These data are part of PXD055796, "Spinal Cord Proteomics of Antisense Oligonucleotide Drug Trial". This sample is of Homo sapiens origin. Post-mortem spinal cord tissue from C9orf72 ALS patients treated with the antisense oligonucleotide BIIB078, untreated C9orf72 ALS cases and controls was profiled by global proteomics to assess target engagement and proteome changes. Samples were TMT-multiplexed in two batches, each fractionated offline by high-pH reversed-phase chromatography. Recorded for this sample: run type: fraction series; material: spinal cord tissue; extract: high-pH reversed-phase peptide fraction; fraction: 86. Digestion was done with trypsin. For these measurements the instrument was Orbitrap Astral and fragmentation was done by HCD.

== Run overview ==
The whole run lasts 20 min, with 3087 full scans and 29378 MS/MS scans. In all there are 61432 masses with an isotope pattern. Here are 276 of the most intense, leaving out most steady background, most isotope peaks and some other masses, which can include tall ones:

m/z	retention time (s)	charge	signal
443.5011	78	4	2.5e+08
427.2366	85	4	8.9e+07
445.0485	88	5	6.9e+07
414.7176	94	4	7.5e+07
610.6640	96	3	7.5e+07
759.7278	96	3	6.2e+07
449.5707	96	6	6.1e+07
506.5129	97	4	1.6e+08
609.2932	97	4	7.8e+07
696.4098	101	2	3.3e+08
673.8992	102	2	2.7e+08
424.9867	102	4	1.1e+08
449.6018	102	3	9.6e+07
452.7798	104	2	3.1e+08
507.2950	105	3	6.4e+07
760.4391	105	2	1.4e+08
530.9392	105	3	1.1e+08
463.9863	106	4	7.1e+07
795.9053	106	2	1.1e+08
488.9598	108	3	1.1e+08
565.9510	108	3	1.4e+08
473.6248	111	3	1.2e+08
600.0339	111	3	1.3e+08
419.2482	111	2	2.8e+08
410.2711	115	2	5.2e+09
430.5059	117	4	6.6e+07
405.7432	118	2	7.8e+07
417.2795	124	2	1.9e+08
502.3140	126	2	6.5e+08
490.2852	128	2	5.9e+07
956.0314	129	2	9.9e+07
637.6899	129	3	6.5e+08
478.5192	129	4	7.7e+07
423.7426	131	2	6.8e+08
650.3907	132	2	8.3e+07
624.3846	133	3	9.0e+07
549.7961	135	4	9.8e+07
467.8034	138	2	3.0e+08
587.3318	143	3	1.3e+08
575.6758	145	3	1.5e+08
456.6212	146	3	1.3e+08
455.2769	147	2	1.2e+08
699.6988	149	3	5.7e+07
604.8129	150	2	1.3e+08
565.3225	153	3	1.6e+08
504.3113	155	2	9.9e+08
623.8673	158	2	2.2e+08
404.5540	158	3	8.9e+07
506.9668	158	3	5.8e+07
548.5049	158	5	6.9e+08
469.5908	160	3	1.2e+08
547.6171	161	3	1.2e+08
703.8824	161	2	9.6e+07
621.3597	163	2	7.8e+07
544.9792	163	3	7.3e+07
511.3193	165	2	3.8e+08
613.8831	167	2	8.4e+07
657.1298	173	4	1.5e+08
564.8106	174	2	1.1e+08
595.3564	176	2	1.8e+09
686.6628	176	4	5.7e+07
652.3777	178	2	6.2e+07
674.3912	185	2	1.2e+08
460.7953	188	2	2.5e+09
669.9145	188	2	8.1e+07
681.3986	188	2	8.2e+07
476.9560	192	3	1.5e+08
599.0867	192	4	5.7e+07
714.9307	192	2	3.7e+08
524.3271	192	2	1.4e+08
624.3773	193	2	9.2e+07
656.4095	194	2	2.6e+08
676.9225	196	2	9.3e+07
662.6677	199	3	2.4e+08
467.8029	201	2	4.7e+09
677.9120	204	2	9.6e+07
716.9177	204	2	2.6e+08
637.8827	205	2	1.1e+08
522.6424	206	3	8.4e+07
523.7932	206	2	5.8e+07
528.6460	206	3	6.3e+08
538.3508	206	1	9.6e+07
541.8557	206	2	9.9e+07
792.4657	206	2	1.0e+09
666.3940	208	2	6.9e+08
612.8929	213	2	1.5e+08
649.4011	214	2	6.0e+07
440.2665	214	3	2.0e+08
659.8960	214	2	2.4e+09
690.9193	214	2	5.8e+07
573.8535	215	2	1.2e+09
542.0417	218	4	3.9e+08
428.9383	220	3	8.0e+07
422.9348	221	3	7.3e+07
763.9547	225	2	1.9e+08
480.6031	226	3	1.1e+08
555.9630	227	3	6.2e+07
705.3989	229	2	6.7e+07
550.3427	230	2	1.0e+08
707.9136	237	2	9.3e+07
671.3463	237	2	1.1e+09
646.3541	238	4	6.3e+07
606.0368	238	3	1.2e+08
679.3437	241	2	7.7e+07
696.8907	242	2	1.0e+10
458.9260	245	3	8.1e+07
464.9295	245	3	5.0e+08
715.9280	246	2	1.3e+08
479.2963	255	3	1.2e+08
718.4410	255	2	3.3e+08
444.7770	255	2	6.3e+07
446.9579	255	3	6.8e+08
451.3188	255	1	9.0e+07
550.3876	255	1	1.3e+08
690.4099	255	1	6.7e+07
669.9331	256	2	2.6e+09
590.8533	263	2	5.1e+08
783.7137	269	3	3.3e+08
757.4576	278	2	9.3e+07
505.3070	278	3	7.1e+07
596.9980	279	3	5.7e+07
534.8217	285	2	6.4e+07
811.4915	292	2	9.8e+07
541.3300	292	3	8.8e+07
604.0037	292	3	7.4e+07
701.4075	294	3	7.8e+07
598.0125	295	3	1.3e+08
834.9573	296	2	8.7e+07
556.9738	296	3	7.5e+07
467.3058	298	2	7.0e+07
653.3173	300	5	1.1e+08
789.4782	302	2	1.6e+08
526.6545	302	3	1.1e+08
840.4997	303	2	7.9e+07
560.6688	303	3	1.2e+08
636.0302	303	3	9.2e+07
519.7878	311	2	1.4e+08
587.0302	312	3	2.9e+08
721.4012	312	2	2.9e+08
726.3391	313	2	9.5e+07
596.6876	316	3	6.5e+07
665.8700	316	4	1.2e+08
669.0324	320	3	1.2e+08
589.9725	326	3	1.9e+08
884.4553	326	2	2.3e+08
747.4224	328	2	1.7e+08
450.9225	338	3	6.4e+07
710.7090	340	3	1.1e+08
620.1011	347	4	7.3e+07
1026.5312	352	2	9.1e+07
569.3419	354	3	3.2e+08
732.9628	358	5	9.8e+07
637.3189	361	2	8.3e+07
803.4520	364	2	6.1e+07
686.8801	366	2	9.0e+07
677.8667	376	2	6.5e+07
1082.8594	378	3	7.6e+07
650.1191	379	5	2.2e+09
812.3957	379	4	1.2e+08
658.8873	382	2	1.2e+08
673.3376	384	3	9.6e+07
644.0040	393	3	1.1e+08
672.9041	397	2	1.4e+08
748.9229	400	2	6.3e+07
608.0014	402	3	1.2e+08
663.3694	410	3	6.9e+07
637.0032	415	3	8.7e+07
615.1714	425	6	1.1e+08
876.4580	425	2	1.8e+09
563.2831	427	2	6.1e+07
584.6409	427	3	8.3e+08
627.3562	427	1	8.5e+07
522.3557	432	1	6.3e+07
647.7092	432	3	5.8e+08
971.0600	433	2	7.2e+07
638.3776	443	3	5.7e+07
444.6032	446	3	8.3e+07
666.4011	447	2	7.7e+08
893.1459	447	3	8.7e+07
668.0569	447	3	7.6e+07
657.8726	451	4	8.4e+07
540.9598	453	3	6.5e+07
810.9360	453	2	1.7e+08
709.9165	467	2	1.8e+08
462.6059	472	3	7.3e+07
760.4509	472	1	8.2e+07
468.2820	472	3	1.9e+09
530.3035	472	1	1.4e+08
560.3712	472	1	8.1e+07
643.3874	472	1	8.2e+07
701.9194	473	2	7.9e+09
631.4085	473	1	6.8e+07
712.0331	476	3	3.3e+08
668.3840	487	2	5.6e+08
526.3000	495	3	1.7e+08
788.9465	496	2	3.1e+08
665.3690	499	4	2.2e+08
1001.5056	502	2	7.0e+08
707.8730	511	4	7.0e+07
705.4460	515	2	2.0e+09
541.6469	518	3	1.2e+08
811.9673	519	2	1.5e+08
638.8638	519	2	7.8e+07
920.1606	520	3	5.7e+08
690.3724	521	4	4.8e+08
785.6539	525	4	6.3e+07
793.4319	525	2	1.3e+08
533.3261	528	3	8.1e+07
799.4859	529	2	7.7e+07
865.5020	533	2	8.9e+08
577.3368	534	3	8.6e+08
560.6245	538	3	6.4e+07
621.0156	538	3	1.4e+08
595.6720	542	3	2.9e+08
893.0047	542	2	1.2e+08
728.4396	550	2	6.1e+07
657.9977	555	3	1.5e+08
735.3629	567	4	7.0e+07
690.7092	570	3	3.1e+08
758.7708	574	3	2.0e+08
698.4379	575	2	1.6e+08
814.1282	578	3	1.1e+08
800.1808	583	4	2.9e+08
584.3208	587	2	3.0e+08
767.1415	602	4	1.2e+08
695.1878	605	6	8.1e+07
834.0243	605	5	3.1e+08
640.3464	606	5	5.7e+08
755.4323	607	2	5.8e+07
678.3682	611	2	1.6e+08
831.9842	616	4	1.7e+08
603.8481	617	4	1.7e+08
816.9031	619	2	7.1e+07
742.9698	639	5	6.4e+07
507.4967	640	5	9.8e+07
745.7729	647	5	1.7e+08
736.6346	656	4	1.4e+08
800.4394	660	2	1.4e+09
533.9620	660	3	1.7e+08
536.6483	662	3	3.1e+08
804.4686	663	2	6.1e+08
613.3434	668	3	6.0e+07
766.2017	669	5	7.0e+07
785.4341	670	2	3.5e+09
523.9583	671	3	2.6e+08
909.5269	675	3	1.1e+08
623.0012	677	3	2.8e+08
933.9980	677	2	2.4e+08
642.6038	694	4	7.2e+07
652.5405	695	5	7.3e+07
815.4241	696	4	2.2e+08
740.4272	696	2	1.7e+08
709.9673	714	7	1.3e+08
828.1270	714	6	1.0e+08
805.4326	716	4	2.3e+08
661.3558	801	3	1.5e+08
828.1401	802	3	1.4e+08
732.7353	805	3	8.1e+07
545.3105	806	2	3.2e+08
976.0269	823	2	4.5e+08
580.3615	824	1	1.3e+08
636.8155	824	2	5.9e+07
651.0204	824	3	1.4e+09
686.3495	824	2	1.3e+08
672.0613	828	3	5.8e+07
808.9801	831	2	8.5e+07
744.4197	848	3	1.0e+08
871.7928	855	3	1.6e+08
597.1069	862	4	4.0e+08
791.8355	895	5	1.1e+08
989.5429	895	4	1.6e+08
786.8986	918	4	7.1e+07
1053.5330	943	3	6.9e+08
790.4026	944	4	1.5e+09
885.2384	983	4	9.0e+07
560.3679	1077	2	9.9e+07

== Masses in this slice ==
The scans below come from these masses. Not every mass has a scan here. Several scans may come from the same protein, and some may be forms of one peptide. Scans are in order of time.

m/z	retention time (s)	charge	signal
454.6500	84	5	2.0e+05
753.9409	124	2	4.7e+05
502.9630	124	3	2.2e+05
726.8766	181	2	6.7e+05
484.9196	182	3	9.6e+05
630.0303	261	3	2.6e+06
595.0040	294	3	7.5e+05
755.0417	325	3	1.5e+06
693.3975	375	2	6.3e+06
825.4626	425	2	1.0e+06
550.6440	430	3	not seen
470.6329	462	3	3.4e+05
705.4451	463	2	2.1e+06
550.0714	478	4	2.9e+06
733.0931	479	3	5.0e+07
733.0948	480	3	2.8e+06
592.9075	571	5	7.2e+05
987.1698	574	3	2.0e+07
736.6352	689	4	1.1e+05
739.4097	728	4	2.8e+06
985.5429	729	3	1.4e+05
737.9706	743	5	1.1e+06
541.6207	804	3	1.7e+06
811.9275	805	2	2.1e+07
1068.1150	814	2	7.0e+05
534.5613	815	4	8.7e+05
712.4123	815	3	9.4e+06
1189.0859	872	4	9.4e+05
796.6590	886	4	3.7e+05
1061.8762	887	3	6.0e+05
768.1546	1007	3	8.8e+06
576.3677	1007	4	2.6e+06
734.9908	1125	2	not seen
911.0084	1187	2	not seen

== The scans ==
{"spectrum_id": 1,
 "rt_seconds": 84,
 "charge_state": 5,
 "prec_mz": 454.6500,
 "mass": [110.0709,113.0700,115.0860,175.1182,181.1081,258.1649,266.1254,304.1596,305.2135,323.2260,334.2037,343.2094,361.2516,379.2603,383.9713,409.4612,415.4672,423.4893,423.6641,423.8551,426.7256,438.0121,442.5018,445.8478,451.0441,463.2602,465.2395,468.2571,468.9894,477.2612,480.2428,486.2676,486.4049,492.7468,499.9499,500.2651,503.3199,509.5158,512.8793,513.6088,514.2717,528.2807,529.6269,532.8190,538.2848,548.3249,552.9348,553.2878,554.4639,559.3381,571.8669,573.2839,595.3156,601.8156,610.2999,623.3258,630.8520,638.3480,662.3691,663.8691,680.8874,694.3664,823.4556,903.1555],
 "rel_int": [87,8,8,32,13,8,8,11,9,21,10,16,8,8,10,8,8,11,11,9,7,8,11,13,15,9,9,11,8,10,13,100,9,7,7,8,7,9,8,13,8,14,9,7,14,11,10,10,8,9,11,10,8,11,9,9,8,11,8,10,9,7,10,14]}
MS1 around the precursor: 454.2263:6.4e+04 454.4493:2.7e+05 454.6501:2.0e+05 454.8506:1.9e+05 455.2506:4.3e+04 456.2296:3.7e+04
ID: unknown

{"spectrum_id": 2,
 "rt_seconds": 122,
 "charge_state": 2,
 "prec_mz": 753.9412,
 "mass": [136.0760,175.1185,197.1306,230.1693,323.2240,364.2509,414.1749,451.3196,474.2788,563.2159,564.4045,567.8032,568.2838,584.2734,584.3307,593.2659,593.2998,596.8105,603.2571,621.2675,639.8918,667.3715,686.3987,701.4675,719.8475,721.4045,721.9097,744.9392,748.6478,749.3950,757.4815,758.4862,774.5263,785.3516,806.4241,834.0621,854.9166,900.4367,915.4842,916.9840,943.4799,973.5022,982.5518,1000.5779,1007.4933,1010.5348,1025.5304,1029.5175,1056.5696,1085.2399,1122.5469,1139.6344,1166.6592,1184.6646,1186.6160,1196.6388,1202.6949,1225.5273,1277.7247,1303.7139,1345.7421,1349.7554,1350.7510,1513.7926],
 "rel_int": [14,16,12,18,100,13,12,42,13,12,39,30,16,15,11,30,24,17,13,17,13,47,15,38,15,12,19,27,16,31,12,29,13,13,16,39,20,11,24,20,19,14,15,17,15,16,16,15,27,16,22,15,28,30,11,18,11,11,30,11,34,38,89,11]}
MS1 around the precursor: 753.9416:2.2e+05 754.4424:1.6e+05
ID: (+304.21)-LDSEGHIK(+304.21) (high, 95%)
Ion assignments: {"451.3196": "y1", "564.4045": "y2", "701.4675": "y3", "749.3950": "b4", "758.4862": "y4", "1056.5696": "b7", "744.9392": "precursor-H2O(2+)", "915.4842": "a6", "943.4799": "b6", "806.4241": "b5", "721.4045": "a4"}

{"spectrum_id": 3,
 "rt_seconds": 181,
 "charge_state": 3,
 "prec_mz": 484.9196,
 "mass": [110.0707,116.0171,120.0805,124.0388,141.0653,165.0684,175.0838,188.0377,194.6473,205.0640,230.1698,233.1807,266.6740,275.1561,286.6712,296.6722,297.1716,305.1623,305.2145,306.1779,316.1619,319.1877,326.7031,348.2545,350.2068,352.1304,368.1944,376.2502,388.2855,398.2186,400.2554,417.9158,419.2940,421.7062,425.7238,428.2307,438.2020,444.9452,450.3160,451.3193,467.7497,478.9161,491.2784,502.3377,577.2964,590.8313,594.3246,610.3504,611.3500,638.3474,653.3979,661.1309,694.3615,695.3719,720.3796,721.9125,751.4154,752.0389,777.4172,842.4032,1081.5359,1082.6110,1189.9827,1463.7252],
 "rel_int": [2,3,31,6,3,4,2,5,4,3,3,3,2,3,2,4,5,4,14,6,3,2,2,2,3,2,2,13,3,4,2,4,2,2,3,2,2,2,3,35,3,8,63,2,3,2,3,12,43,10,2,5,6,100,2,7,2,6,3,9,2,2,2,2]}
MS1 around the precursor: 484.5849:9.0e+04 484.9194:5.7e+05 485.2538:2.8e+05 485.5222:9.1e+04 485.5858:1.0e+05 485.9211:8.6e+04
ID: (+304.21)-ADFGM(+15.99)C(+57.02)K(+304.21) (very high, 99%)
Ion assignments: {"695.3719": "b4", "491.2784": "b2", "611.3500": "y2", "451.3193": "y1", "120.0805": "immonium F", "305.2145": "tag ion", "376.2502": "b1", "610.3504": "a3", "638.3474": "b3", "842.4032": "b5", "478.9161": "precursor-H2O(3+)", "306.1779": "y2(2+)", "205.0640": "int GM(+15.99)", "594.3246": "y2-NH3", "352.1304": "int FGM(+15.99)", "348.2545": "a1"}

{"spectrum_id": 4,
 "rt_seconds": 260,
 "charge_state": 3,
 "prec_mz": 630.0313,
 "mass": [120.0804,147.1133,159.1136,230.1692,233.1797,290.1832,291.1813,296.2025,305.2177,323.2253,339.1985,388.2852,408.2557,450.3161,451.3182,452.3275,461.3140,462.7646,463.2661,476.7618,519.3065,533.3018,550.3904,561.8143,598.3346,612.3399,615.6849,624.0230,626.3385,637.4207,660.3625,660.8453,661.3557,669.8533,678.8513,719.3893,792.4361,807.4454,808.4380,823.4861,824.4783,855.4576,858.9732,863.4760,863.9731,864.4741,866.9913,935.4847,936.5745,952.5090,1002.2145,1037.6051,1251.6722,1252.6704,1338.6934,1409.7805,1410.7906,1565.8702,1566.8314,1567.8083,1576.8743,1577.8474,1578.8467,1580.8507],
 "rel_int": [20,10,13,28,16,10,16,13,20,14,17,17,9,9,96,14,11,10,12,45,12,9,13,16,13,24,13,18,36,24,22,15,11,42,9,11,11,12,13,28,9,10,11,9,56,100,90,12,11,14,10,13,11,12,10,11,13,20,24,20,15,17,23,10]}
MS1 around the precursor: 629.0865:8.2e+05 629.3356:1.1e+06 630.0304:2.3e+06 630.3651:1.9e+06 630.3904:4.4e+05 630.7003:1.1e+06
ID: (+304.21)-RSEFQLGESVK(+304.21) (very high, 99%)
Ion assignments: {"451.3182": "y1", "476.7618": "b5(2+)", "669.8533": "b9(2+)", "626.3385": "b8(2+)", "823.4861": "y5", "637.4207": "y3", "660.3625": "b3-NH3", "120.0804": "immonium F", "624.0230": "precursor-H2O(3+)", "339.1985": "b3(2+)", "561.8143": "b7(2+)", "660.8453": "b9-H2O(2+)", "952.5090": "b5", "1410.7906": "y10-H2O M+1", "550.3904": "y2", "1252.6704": "b8 M+1", "807.4454": "b4-NH3", "935.4847": "b5-NH3", "719.3893": "b10(2+)", "461.3140": "b1", "1409.7805": "y10-H2O", "936.5745": "y6", "1251.6722": "b8", "1338.6934": "b9", "533.3018": "b6(2+)"}

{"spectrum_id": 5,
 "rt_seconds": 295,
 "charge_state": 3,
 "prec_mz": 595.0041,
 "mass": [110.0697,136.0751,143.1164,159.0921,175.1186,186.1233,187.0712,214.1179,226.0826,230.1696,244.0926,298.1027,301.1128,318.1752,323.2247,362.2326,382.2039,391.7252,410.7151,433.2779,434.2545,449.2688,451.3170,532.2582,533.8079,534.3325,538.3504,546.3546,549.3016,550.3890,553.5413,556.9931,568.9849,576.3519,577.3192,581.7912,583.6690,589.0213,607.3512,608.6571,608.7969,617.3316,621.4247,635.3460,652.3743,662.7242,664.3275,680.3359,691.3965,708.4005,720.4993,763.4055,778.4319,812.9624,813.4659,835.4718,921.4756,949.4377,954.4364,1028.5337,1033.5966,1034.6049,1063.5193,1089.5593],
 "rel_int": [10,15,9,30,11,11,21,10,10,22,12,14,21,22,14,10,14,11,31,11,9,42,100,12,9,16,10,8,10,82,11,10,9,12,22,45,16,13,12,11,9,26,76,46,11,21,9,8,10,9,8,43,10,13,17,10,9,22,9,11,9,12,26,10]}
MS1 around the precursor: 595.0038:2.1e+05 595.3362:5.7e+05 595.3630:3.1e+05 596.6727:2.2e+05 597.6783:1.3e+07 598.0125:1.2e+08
ID: (+304.21)-GSWQGENVAVK(+304.21) (very high, 99%)
Ion assignments: {"451.3170": "y1", "550.3890": "y2", "621.4247": "y3", "635.3460": "b3", "763.4055": "b4", "449.2688": "b2", "159.0921": "immonium W", "1063.5193": "b7", "617.3316": "b3-H2O", "187.0712": "int GE", "301.1128": "int GEN", "244.0926": "int EN", "607.3512": "a3", "186.1233": "int NV-CO", "226.0826": "int EN-H2O", "214.1179": "int NV", "362.2326": "b1", "720.4993": "y4"}

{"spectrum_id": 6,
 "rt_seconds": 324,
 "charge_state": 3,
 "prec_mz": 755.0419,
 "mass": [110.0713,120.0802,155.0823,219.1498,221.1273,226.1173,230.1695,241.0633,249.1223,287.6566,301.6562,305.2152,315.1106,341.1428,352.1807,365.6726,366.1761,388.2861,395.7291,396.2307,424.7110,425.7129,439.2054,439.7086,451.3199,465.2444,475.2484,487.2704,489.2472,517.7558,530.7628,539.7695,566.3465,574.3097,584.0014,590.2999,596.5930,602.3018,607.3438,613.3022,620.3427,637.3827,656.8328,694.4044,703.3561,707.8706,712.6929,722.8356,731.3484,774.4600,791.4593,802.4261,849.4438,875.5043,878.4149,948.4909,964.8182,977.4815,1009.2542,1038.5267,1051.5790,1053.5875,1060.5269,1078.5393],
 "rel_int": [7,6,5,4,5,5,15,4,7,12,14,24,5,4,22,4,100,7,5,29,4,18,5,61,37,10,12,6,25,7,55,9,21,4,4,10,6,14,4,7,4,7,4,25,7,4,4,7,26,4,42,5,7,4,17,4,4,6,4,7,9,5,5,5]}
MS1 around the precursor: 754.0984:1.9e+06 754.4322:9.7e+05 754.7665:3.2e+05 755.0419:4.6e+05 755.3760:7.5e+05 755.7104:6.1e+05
ID: (+304.21)-C(+57.02)HEFVTFSC(+57.02)PGADK(+304.21) (very high, 99%)
Ion assignments: {"366.1761": "b3(2+)", "439.7086": "b4(2+)", "530.7628": "b6-H2O(2+)", "791.4593": "y5", "451.3199": "y1", "396.2307": "y5(2+)", "731.3484": "b3", "489.2472": "b5(2+)", "694.4044": "y4", "305.2152": "tag ion", "566.3465": "y2", "878.4149": "b4", "301.6562": "b2(2+)", "602.3018": "b2", "465.2444": "b1", "539.7695": "b6(2+)", "637.3827": "y3", "1038.5267": "y7", "703.3561": "a3", "249.1223": "int TF", "613.3022": "b7(2+)", "110.0713": "immonium H", "120.0802": "immonium F", "977.4815": "b5", "155.0823": "int PG", "315.1106": "int C(+57.02)PG", "226.1173": "int PGA", "1060.5269": "b6-H2O", "1078.5393": "b6", "221.1273": "int TF-CO", "341.1428": "int PGAD", "574.3097": "a2"}

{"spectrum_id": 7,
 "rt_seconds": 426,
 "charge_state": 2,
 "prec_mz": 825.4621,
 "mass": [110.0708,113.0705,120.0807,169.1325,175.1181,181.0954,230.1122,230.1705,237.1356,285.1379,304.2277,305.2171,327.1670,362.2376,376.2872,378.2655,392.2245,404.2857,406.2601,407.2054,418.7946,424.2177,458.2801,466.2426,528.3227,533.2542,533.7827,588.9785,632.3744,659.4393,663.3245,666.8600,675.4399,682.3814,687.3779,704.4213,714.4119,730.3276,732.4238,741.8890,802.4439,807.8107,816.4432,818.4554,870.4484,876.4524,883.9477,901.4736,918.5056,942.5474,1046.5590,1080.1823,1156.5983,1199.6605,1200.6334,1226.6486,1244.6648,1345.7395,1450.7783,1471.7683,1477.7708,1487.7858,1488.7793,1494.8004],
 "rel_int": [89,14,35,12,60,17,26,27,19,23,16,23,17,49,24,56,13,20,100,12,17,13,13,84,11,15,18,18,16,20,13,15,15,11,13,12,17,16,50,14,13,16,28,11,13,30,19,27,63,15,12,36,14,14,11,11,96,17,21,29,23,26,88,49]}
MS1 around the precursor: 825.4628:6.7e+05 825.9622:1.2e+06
ID: (+304.21)-TPTQPLLESGFR (very high, 99%)
Ion assignments: {"406.2601": "b1", "1244.6648": "y11", "466.2426": "y4", "918.5056": "y8", "175.1181": "y1", "378.2655": "a1", "732.4238": "b4", "120.0807": "immonium F", "816.4432": "precursor-H2O(2+)", "901.4736": "y8-NH3", "327.1670": "int PTQ", "714.4119": "b4-H2O", "942.5474": "b6", "424.2177": "int PTQP", "1046.5590": "y9", "704.4213": "a4", "1226.6486": "y11-H2O"}

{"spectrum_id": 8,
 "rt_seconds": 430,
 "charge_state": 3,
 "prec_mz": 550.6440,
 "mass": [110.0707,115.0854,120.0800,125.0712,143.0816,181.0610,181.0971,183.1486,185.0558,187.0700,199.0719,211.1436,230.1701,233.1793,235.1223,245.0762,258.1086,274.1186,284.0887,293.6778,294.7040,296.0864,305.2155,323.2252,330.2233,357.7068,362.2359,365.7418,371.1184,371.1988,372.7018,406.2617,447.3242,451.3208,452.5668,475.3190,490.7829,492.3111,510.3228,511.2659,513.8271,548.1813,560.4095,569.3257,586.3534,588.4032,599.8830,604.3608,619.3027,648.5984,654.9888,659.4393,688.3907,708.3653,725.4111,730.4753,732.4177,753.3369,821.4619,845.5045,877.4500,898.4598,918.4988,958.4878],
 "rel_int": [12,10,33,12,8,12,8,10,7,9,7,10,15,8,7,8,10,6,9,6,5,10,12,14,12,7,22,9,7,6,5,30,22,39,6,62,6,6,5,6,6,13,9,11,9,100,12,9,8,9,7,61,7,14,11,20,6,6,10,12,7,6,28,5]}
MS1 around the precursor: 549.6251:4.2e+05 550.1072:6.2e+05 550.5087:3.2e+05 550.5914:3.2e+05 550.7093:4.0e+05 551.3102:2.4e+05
Same neutral mass as scan 7, in a different charge state and at about the same time. Shared peaks include that scan's b1, b4 and y8.
ID: (+304.21)-TPTQPLLESGFR (high, 90%)
Ion assignments: {"475.3190": "a2", "120.0800": "immonium F", "406.2617": "b1", "918.4988": "y8", "708.3653": "y6", "305.2155": "tag ion", "586.3534": "b3-H2O", "604.3608": "b3", "732.4177": "b4"}

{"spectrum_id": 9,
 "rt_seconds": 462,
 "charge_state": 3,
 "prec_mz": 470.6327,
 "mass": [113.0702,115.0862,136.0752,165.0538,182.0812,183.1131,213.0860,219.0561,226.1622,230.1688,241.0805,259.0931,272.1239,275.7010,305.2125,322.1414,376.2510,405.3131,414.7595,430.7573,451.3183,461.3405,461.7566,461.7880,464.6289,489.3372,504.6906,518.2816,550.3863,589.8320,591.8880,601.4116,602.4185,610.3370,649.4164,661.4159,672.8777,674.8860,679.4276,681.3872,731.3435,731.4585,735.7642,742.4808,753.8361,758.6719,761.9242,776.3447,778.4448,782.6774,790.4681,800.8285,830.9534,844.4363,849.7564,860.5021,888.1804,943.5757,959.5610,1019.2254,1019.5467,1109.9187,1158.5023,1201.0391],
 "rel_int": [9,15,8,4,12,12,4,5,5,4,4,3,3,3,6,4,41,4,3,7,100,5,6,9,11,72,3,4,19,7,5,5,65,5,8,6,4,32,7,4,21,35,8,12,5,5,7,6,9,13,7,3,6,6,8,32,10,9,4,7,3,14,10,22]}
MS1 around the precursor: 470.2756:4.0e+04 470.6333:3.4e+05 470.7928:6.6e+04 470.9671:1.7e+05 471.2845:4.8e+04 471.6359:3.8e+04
ID: (+304.21)-ALLEEVK(+304.21) (high, 95%)
Ion assignments: {"451.3183": "y1", "489.3372": "b2", "602.4185": "b3", "376.2510": "b1", "731.4585": "b4", "860.5021": "b5", "550.3863": "y2", "464.6289": "precursor-H2O(3+)", "679.4276": "y3", "790.4681": "y4-H2O", "661.4159": "y3-H2O", "305.2125": "tag ion", "461.3405": "a2", "226.1622": "y1(2+)", "959.5610": "b6", "241.0805": "int EE-H2O", "275.7010": "y2(2+)", "259.0931": "int EE"}

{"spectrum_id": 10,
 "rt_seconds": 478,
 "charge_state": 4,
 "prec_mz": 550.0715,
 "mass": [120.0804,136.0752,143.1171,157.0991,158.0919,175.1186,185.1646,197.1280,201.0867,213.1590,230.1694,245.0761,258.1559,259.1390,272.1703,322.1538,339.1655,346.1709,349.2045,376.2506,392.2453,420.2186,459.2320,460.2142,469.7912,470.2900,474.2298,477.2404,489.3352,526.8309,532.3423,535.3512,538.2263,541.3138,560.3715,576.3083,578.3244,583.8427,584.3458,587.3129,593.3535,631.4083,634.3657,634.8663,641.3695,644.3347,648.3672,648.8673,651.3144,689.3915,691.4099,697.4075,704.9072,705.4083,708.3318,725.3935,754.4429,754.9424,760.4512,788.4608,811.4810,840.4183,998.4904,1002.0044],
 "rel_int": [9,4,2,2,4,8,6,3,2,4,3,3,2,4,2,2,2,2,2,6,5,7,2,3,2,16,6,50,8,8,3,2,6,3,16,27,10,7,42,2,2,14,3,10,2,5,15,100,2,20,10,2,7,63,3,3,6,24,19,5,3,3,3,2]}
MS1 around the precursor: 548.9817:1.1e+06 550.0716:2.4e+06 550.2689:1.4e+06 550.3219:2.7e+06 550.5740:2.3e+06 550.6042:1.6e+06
ID: (+304.21)-K(+304.21)SDIDEIVLVGGSTR (very high, 99%)
Ion assignments: {"648.8673": "b6(2+)", "705.4083": "b7(2+)", "477.2404": "y5", "584.3458": "b5(2+)", "576.3083": "y6", "754.9424": "b8(2+)", "689.3915": "y7", "470.2900": "b3(2+)", "175.1186": "y1", "526.8309": "b4(2+)", "420.2186": "y4", "185.1646": "int IV-CO", "788.4608": "y8", "213.1590": "int IV", "259.1390": "y2-NH3", "158.0919": "y1-NH3", "245.0761": "int DE", "811.4810": "b9(2+)", "460.2142": "y5-NH3", "258.1559": "y2-H2O", "346.1709": "y3-NH3", "459.2320": "y5-H2O"}

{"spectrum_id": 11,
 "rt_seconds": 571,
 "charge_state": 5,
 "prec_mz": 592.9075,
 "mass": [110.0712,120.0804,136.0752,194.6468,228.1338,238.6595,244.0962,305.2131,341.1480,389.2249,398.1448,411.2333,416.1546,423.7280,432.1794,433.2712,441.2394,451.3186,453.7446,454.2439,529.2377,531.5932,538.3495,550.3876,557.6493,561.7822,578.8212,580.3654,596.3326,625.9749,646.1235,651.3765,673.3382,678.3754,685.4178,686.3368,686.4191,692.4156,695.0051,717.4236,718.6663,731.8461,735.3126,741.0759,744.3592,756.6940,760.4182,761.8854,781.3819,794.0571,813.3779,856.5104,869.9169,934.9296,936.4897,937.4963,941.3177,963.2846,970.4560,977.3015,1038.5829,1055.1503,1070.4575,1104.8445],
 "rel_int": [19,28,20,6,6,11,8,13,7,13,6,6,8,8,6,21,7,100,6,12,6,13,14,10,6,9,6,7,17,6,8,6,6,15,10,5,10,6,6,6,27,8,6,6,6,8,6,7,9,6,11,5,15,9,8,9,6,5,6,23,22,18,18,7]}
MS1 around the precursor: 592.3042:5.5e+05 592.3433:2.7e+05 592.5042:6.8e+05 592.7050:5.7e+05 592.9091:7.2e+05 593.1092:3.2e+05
ID: (+304.21)-VAM(+15.99)SHFEPNEYIHYDLLEK(+304.21) selected as M+1 (very high, 98%)
Ion assignments: {"451.3186": "y1", "120.0804": "immonium F", "718.6663": "b15(3+)", "136.0752": "immonium Y", "110.0712": "immonium H", "869.9169": "b12(2+)", "305.2131": "tag ion", "813.3779": "b11(2+)", "561.7822": "b7(2+)", "423.7280": "b5(2+)", "416.1546": "int HYD", "731.8461": "b10(2+)", "580.3654": "y2", "794.0571": "b17(3+)", "529.2377": "int IHYD", "625.9749": "b13(3+)"}

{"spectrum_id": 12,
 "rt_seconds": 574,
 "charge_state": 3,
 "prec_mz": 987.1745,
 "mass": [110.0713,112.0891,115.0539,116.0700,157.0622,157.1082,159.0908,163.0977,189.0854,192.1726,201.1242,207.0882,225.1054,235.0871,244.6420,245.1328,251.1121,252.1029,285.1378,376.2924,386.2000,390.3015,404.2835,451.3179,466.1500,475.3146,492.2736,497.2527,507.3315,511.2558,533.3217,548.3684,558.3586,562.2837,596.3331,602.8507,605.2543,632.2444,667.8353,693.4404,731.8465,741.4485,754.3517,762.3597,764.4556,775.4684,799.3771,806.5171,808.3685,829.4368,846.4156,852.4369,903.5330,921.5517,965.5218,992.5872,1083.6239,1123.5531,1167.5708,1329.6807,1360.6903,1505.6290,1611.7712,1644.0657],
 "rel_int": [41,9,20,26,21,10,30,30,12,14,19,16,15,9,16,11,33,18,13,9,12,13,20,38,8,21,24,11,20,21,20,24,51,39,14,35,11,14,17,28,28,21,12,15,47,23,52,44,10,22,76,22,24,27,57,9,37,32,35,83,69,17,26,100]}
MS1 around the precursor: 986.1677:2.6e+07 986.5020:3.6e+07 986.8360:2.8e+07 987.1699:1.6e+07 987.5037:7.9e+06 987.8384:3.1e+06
ID: (+304.21)-VAM(+15.99)SHFEPNEYIHYDLLEK(+304.21) (high, 90%)
Ion assignments: {"806.5171": "y4", "110.0713": "immonium H", "451.3179": "y1", "731.8465": "b10(2+)", "693.4404": "y3", "921.5517": "y5", "903.5330": "y5-H2O", "475.3146": "b2", "404.2835": "b1", "497.2527": "b6(2+)", "376.2924": "a1"}

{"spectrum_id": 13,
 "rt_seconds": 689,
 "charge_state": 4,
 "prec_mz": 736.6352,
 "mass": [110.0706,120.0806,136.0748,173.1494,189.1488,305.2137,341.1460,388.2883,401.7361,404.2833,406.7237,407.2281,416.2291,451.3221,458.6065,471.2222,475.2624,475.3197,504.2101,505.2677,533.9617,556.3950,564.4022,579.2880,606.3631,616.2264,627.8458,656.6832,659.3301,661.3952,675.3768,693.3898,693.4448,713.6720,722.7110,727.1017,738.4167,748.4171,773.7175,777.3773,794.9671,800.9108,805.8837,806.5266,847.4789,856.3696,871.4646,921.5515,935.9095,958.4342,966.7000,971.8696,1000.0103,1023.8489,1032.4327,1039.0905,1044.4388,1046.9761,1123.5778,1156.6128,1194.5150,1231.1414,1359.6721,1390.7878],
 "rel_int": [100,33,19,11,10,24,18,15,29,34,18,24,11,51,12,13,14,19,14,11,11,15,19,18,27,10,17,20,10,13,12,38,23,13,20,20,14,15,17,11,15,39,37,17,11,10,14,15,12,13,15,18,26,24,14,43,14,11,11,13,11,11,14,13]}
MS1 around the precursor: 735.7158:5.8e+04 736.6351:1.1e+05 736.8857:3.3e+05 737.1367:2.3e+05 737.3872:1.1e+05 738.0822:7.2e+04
Compared with scan 12, the neutral mass is about 15.99 Da lighter. The peaks in common include that scan's b1, b2, y1, y3, y4 and y5.
ID: (+304.21)-VAMSHFEPNEYIHYDLLEK(+304.21) (very high, 98%)
Ion assignments: {"110.0706": "immonium H", "451.3221": "y1", "693.3898": "b4", "404.2833": "b1", "120.0806": "immonium F", "606.3631": "b3", "305.2137": "tag ion", "693.4448": "y3", "475.3197": "b2", "136.0748": "immonium Y", "406.7237": "b5-H2O(2+)", "341.1460": "int EPN", "806.5266": "y4", "921.5515": "y5", "504.2101": "int PNEY", "675.3768": "b4-H2O", "505.2677": "int YDLL", "659.3301": "b9(2+)"}

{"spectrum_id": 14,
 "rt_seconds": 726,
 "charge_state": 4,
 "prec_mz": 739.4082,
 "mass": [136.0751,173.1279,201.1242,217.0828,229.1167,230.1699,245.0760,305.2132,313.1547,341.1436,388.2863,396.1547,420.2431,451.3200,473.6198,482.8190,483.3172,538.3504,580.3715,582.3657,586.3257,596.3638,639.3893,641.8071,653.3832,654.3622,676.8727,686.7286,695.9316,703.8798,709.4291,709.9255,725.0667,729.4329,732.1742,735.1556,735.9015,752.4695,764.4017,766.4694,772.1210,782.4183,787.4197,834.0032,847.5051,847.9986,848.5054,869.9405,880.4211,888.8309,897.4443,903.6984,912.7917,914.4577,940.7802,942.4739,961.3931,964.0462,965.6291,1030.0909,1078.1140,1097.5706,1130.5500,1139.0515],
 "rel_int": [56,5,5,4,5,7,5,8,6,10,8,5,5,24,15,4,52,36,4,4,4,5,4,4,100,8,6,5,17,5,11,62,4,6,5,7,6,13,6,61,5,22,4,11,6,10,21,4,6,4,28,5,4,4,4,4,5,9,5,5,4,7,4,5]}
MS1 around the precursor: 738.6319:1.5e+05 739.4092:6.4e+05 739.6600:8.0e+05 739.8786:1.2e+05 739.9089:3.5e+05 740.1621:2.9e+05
ID: (+304.21)-DLK(+304.21)PENLLYYSLDEDSK(+304.21) (very high, 99%)
Ion assignments: {"653.3832": "y3", "709.9255": "b7(2+)", "766.4694": "b8(2+)", "136.0751": "immonium Y", "483.3172": "b3(2+)", "538.3504": "y2", "897.4443": "y5", "451.3200": "y1", "782.4183": "y4", "341.1436": "int PEN", "847.9986": "b9(2+)", "964.0462": "b11-H2O(2+)", "305.2132": "tag ion", "735.1556": "precursor-NH3(4+)", "1097.5706": "y7", "764.4017": "y4-H2O", "880.4211": "y5-NH3", "245.0760": "int DE", "173.1279": "int SL-CO", "420.2431": "b1", "965.6291": "b3", "229.1167": "int LD", "596.3638": "b5(2+)", "201.1242": "int SL", "217.0828": "int DE-CO", "1078.1140": "b13-H2O(2+)"}

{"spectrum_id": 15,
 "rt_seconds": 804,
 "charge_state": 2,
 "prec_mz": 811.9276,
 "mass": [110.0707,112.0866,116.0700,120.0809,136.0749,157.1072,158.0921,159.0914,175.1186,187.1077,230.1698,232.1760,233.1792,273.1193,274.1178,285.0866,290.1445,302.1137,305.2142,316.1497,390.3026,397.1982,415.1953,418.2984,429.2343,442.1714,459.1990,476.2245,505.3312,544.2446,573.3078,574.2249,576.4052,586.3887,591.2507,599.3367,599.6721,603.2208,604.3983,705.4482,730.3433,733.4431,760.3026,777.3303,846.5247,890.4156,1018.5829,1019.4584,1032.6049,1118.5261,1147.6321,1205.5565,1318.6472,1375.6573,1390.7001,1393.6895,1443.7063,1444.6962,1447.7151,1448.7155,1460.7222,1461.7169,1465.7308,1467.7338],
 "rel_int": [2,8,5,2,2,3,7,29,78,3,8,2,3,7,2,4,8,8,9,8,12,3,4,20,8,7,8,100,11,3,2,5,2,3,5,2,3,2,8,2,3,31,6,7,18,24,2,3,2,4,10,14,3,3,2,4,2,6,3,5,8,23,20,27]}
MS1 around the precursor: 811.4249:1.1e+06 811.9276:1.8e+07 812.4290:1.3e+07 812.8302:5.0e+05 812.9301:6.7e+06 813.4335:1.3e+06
ID: (+304.21)-LSVEIWDWDR (very high, 99%)
Ion assignments: {"476.2245": "y3", "175.1186": "y1", "733.4431": "b4", "159.0914": "immonium W", "890.4156": "y6", "418.2984": "b1", "846.5247": "b5", "1205.5565": "y9", "390.3026": "a1", "505.3312": "b2", "1147.6321": "b7", "305.2142": "tag ion", "316.1497": "int SVE", "604.3983": "b3", "290.1445": "y2", "459.1990": "y3-NH3", "112.0866": "immonium R-NH3", "302.1137": "int WD", "429.2343": "int SVEI", "273.1193": "y2-NH3", "777.3303": "y5", "158.0921": "y1-NH3", "760.3026": "y5-NH3", "591.2507": "y4", "574.2249": "y4-NH3", "1118.5261": "y8", "415.1953": "int IWD", "1019.4584": "y7", "586.3887": "b3-H2O", "187.1077": "int SV", "157.1072": "y1-H2O", "274.1178": "int WD-CO", "705.4482": "a4", "603.2208": "int WDWD", "1032.6049": "b6", "576.4052": "a3"}

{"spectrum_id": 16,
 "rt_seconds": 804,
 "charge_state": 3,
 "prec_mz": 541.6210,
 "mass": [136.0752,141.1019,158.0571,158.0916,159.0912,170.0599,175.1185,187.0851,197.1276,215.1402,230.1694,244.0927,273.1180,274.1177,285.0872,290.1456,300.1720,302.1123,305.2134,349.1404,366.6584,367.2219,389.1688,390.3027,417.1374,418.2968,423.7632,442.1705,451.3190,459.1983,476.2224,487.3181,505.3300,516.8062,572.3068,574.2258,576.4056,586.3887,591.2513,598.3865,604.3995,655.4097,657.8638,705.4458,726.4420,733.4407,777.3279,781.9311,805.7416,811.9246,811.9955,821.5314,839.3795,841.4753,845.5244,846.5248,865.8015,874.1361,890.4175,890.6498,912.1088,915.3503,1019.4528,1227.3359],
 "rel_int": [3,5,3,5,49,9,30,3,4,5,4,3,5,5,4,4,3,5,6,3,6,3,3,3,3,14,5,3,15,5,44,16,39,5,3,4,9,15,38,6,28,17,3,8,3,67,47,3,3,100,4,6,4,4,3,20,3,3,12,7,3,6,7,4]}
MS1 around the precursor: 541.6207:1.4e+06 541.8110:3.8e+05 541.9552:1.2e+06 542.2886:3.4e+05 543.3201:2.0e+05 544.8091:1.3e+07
The same neutral mass as scan 15, in a different charge state and at about the same time. Shared peaks include scan 15's b5, y1, y2, y3, y4, y5, y6 and y7.
ID: (+304.21)-LSVEIWDWDR (very high, 99%)
Ion assignments: {"811.9246": "precursor(2+)", "733.4407": "b4", "159.0912": "immonium W", "777.3279": "y5", "476.2224": "y3", "505.3300": "b2", "591.2513": "y4", "175.1185": "y1", "604.3995": "b3", "846.5248": "b5", "487.3181": "b2-H2O", "586.3887": "b3-H2O", "418.2968": "b1", "890.4175": "y6", "576.4056": "a3", "705.4458": "a4", "1019.4528": "y7", "305.2134": "tag ion", "274.1177": "int WD-CO", "158.0916": "y1-NH3", "273.1180": "y2-NH3", "459.1983": "y3-NH3", "302.1123": "int WD", "290.1456": "y2", "574.2258": "y4-NH3", "390.3027": "a1", "417.1374": "int DWD", "389.1688": "y5(2+)", "300.1720": "int IW"}

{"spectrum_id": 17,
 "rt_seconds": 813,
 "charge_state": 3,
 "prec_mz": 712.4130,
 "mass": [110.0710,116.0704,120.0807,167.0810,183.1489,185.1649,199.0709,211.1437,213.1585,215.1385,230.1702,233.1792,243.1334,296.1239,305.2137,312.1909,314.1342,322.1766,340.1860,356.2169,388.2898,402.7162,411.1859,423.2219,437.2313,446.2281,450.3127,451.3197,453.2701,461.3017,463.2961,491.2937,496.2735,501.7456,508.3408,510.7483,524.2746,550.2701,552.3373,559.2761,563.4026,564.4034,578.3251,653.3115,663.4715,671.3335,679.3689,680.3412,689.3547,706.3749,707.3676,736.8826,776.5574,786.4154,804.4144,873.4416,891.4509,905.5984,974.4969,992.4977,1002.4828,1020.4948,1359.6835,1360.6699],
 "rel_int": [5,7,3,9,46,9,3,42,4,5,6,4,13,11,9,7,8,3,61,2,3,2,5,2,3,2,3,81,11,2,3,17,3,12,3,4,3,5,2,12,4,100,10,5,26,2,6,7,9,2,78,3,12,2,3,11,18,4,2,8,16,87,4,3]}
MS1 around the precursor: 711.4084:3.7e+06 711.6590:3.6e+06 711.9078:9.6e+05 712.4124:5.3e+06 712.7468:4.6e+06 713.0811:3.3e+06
ID: (+304.21)-WSEPSEPLELVIK(+304.21) (very high, 99%)
Ion assignments: {"564.4034": "y2", "1020.4948": "b6", "451.3197": "y1", "707.3676": "b3", "340.1860": "int EPL", "183.1489": "int PL-CO", "211.1437": "int PL", "663.4715": "y3", "891.4509": "b5", "491.2937": "b1", "1002.4828": "b6-H2O", "243.1334": "int LE", "776.5574": "y4", "296.1239": "int SEP-H2O", "873.4416": "b5-H2O", "453.2701": "int PLEL", "578.3251": "b2", "305.2137": "tag ion", "689.3547": "b3-H2O", "185.1649": "int LV-CO", "992.4977": "a6", "314.1342": "int SEP", "679.3689": "a3", "411.1859": "int PSEP", "215.1385": "int LE-CO", "653.3115": "int PSEPLE", "905.5984": "y5", "213.1585": "int LV", "1359.6835": "b9", "463.2961": "a1", "804.4144": "b4", "524.2746": "int PSEPL", "322.1766": "int EPL-H2O", "356.2169": "int LEL", "786.4154": "b4-H2O", "552.3373": "int PLELV"}

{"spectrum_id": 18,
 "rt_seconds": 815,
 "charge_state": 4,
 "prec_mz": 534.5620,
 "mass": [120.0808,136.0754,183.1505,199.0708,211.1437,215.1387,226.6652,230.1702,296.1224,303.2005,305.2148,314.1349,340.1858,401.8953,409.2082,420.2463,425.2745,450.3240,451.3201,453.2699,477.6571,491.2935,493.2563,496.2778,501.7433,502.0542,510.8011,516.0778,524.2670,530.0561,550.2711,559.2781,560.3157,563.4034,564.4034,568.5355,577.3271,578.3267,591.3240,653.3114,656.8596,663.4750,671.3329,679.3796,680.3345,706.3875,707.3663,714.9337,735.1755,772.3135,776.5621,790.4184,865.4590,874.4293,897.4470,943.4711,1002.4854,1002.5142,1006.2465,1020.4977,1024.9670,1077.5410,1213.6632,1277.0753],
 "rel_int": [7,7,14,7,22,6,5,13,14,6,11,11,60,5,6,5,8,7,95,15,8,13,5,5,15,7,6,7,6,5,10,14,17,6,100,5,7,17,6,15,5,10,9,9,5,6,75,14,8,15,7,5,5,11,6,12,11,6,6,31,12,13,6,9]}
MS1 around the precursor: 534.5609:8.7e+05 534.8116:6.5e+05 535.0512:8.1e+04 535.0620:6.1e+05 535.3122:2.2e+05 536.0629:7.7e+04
Same neutral mass as scan 17, at another charge and at about the same time. Recurring here: that scan's b1, b2, b3, b6, y1, y2, y3 and y4.
ID: (+304.21)-WSEPSEPLELVIK(+304.21) (very high, 99%)
Ion assignments: {"564.4034": "y2", "451.3201": "y1", "707.3663": "b3", "340.1858": "int EPL", "1020.4977": "b6", "211.1437": "int PL", "560.3157": "b2-H2O", "578.3267": "b2", "653.3114": "int PSEPLE", "453.2699": "int PLEL", "714.9337": "y10(2+)", "183.1505": "int PL-CO", "296.1224": "int SEP-H2O", "491.2935": "b1", "305.2148": "tag ion", "314.1349": "int SEP", "1002.4854": "b6-H2O", "663.4750": "y3", "679.3796": "a3", "776.5621": "y4", "530.0561": "precursor-H2O(4+)"}

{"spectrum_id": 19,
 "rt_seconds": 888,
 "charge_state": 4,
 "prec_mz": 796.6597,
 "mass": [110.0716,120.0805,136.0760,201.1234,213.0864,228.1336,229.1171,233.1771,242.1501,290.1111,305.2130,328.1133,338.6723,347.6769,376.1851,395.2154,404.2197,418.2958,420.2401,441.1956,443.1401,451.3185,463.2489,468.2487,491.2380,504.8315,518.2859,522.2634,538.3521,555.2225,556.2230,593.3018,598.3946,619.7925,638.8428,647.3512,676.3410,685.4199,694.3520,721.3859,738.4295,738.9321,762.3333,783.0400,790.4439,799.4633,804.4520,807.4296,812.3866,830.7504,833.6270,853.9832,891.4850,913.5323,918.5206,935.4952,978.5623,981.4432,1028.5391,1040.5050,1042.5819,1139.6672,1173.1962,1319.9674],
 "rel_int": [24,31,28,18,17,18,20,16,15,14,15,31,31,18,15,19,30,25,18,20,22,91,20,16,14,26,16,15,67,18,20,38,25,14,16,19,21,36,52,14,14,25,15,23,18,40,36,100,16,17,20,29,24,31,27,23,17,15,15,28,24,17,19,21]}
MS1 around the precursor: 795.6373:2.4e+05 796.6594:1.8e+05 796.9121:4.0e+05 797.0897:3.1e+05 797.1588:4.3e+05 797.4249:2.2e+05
ID: (+304.21)-GC(+57.02)ATLQVEIFDPDDLYSGVNFSK(+304.21) (high, 90%)
Ion assignments: {"807.4296": "b5", "451.3185": "y1", "538.3521": "y2", "694.3520": "b4", "799.4633": "y4", "593.3018": "b3", "685.4199": "y3", "120.0805": "immonium F", "328.1133": "int DPD", "136.0760": "immonium Y", "1042.5819": "y7", "935.4952": "b6", "443.1401": "int DPDD", "676.3410": "b4-H2O", "441.1956": "int PDDL", "376.1851": "int IFD", "522.2634": "b2", "305.2130": "tag ion"}

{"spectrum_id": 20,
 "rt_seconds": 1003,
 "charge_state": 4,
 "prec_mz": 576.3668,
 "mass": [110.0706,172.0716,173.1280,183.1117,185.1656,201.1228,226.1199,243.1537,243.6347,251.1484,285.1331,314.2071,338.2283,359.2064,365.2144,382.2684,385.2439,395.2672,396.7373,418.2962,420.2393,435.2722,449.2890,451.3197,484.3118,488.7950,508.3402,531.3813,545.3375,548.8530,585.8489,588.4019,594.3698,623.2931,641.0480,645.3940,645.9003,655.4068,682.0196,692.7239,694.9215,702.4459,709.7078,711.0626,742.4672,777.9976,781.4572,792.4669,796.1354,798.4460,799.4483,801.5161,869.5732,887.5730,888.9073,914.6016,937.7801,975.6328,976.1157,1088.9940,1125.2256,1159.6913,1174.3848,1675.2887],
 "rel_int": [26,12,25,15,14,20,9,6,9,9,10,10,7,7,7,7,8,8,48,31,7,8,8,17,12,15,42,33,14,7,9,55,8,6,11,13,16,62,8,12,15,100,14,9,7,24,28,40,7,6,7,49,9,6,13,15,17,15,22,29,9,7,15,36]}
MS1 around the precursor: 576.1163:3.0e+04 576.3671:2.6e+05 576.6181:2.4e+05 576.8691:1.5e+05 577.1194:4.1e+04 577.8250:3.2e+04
ID: (+304.21)-LLGNVLVTVLAIHFGK(+304.21) (very high, 99%)
Ion assignments: {"702.4459": "b4", "655.4068": "y3", "588.4019": "b3", "801.5161": "b5", "396.7373": "y4(2+)", "508.3402": "y2", "792.4669": "y4", "531.3813": "b2", "418.2962": "b1", "110.0706": "immonium H", "173.1280": "int VT-CO", "201.1228": "int VT", "451.3197": "y1", "645.9003": "y9(2+) M+1", "694.9215": "y10(2+)", "914.6016": "b6", "183.1117": "int VT-H2O", "488.7950": "y6(2+)", "545.3375": "y7(2+)", "645.3940": "y9(2+)", "172.0716": "int GN", "285.1331": "int HF", "314.2071": "int LVT", "251.1484": "int IH", "385.2439": "int TVLA", "435.2722": "int LAIH", "742.4672": "y11-H2O(2+)"}

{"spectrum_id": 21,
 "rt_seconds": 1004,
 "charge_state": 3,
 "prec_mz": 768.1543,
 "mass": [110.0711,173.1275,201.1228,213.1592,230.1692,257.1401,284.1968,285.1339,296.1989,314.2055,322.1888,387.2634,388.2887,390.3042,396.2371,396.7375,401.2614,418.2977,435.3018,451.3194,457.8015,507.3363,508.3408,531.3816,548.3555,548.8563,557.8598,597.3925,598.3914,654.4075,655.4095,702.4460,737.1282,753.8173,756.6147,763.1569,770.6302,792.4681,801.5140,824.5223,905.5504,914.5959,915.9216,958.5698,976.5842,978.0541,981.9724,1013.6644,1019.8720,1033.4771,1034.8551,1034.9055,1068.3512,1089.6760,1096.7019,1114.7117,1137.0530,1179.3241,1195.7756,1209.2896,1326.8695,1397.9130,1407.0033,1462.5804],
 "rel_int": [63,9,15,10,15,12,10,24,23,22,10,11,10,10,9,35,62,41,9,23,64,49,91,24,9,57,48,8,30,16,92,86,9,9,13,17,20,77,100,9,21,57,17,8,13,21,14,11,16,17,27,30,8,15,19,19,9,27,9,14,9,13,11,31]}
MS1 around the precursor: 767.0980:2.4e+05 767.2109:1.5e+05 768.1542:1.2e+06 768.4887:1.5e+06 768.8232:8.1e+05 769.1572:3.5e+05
The same neutral mass as scan 20, in a different charge state and at about the same time. The peaks in common include scan 20's b4, b5, b6, y1, y2, y3, y4 and y4(2+).
ID: (+304.21)-LLGNVLVTVLAIHFGK(+304.21) (very high, 99%)
Ion assignments: {"801.5140": "b5", "655.4095": "y3", "508.3408": "y2", "702.4460": "b4", "792.4681": "y4", "110.0711": "immonium H", "914.5959": "b6", "418.2977": "b1", "396.7375": "y4(2+)", "531.3816": "b2", "285.1339": "int HF", "451.3194": "y1", "296.1989": "int LVT-H2O", "314.2055": "int LVT", "905.5504": "y5", "1096.7019": "b8-H2O", "1114.7117": "b8", "1089.6760": "y7", "201.1228": "int VT", "1397.9130": "b11", "976.5842": "y6", "257.1401": "int HF-CO", "1013.6644": "b7", "213.1592": "int VL", "390.3042": "a1", "284.1968": "int VLA", "322.1888": "int AIH", "1326.8695": "b10", "173.1275": "int VT-CO", "1195.7756": "b9-H2O", "824.5223": "b13(2+)"}

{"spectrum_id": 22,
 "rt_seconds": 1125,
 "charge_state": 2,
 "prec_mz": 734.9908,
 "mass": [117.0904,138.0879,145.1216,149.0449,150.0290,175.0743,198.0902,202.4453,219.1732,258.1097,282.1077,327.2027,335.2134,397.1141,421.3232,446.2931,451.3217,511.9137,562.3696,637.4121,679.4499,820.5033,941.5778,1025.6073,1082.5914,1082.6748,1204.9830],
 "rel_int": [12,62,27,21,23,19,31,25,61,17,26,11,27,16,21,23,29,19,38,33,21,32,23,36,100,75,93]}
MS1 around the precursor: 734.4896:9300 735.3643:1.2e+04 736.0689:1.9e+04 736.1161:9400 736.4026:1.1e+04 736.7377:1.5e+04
ID: no confident match

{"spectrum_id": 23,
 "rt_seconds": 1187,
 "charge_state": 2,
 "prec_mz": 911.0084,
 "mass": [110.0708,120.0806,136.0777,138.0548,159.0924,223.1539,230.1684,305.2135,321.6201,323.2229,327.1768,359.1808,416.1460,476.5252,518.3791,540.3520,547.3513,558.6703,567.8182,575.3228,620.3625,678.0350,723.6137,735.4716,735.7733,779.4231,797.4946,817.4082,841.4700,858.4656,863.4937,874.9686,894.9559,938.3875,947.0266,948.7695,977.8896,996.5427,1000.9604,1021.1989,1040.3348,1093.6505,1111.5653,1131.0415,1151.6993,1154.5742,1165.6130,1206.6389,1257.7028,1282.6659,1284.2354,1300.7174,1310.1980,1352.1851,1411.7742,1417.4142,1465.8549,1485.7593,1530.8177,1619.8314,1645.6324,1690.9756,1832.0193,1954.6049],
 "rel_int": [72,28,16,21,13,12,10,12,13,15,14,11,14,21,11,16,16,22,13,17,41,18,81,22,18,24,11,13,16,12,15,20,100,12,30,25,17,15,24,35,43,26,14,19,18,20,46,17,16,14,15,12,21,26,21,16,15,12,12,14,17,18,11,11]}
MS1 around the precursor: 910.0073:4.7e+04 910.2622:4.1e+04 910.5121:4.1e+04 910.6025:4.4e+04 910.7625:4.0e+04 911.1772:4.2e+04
ID: unassigned

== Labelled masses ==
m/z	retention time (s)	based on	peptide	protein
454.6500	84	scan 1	unlabelled	-
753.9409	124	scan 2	(+304.21)-LDSEGHIK(+304.21)	PRKCA (or a close relative)
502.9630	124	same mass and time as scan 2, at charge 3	(+304.21)-LDSEGHIK(+304.21)	PRKCA (or a close relative)
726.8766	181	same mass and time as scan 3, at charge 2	(+304.21)-ADFGM(+15.99)C(+57.02)K(+304.21)	PRKCA (or a close relative)
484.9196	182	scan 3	(+304.21)-ADFGM(+15.99)C(+57.02)K(+304.21)	PRKCA (or a close relative)
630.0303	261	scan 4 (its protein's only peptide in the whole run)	(+304.21)-RSEFQLGESVK(+304.21)	GNA12 (rests on one peptide)
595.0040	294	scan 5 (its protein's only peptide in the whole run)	(+304.21)-GSWQGENVAVK(+304.21)	ACVR1 (rests on one peptide)
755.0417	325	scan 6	(+304.21)-C(+57.02)HEFVTFSC(+57.02)PGADK(+304.21)	PRKCA (or a close relative)
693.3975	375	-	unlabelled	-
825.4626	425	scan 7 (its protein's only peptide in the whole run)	(+304.21)-TPTQPLLESGFR	TNS1 (rests on one peptide)
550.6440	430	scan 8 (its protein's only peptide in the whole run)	(+304.21)-TPTQPLLESGFR	TNS1 (rests on one peptide)
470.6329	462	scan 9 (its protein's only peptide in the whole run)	(+304.21)-ALLEEVK(+304.21)	KIFBP (rests on one peptide)
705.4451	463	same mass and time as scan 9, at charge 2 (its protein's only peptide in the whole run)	(+304.21)-ALLEEVK(+304.21)	KIFBP (rests on one peptide)
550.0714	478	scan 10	(+304.21)-K(+304.21)SDIDEIVLVGGSTR	HSPA5
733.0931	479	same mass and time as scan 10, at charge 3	(+304.21)-K(+304.21)SDIDEIVLVGGSTR	HSPA5
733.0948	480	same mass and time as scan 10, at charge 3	(+304.21)-K(+304.21)SDIDEIVLVGGSTR	HSPA5
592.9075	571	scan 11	(+304.21)-VAM(+15.99)SHFEPNEYIHYDLLEK(+304.21) selected as M+1	ACO2
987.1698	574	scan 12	(+304.21)-VAM(+15.99)SHFEPNEYIHYDLLEK(+304.21)	ACO2
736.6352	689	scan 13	(+304.21)-VAMSHFEPNEYIHYDLLEK(+304.21)	ACO2
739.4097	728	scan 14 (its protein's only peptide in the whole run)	(+304.21)-DLK(+304.21)PENLLYYSLDEDSK(+304.21)	CAMK1 (rests on one peptide)
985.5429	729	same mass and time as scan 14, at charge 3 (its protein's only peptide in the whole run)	(+304.21)-DLK(+304.21)PENLLYYSLDEDSK(+304.21)	CAMK1 (rests on one peptide)
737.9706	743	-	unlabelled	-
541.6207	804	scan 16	(+304.21)-LSVEIWDWDR	PRKCA
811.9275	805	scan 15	(+304.21)-LSVEIWDWDR	PRKCA
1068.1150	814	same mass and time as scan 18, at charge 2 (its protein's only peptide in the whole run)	(+304.21)-WSEPSEPLELVIK(+304.21)	IGSF1 (rests on one peptide)
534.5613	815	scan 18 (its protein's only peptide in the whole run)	(+304.21)-WSEPSEPLELVIK(+304.21)	IGSF1 (rests on one peptide)
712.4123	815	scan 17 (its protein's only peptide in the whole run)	(+304.21)-WSEPSEPLELVIK(+304.21)	IGSF1 (rests on one peptide)
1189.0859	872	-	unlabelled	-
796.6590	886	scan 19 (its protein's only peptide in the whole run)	(+304.21)-GC(+57.02)ATLQVEIFDPDDLYSGVNFSK(+304.21)	ARHGEF6 (rests on one peptide)
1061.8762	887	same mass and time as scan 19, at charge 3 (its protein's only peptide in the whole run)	(+304.21)-GC(+57.02)ATLQVEIFDPDDLYSGVNFSK(+304.21)	ARHGEF6 (rests on one peptide)
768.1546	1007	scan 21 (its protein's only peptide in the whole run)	(+304.21)-LLGNVLVTVLAIHFGK(+304.21)	HBG2 (or a close relative) (rests on one peptide)
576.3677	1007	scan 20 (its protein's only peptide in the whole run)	(+304.21)-LLGNVLVTVLAIHFGK(+304.21)	HBG2 (or a close relative) (rests on one peptide)
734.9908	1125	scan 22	unlabelled	-
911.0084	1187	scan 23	unlabelled	-

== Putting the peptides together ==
- Scans 2, 3, 6, 15 and 16: 4 peptides of Protein kinase C alpha type (PRKCA, P17252). These scans cover residues 78-91, 240-249, 471-478 and 480-486 of its 672 residues. 3 of the peptides could also come from a close relative.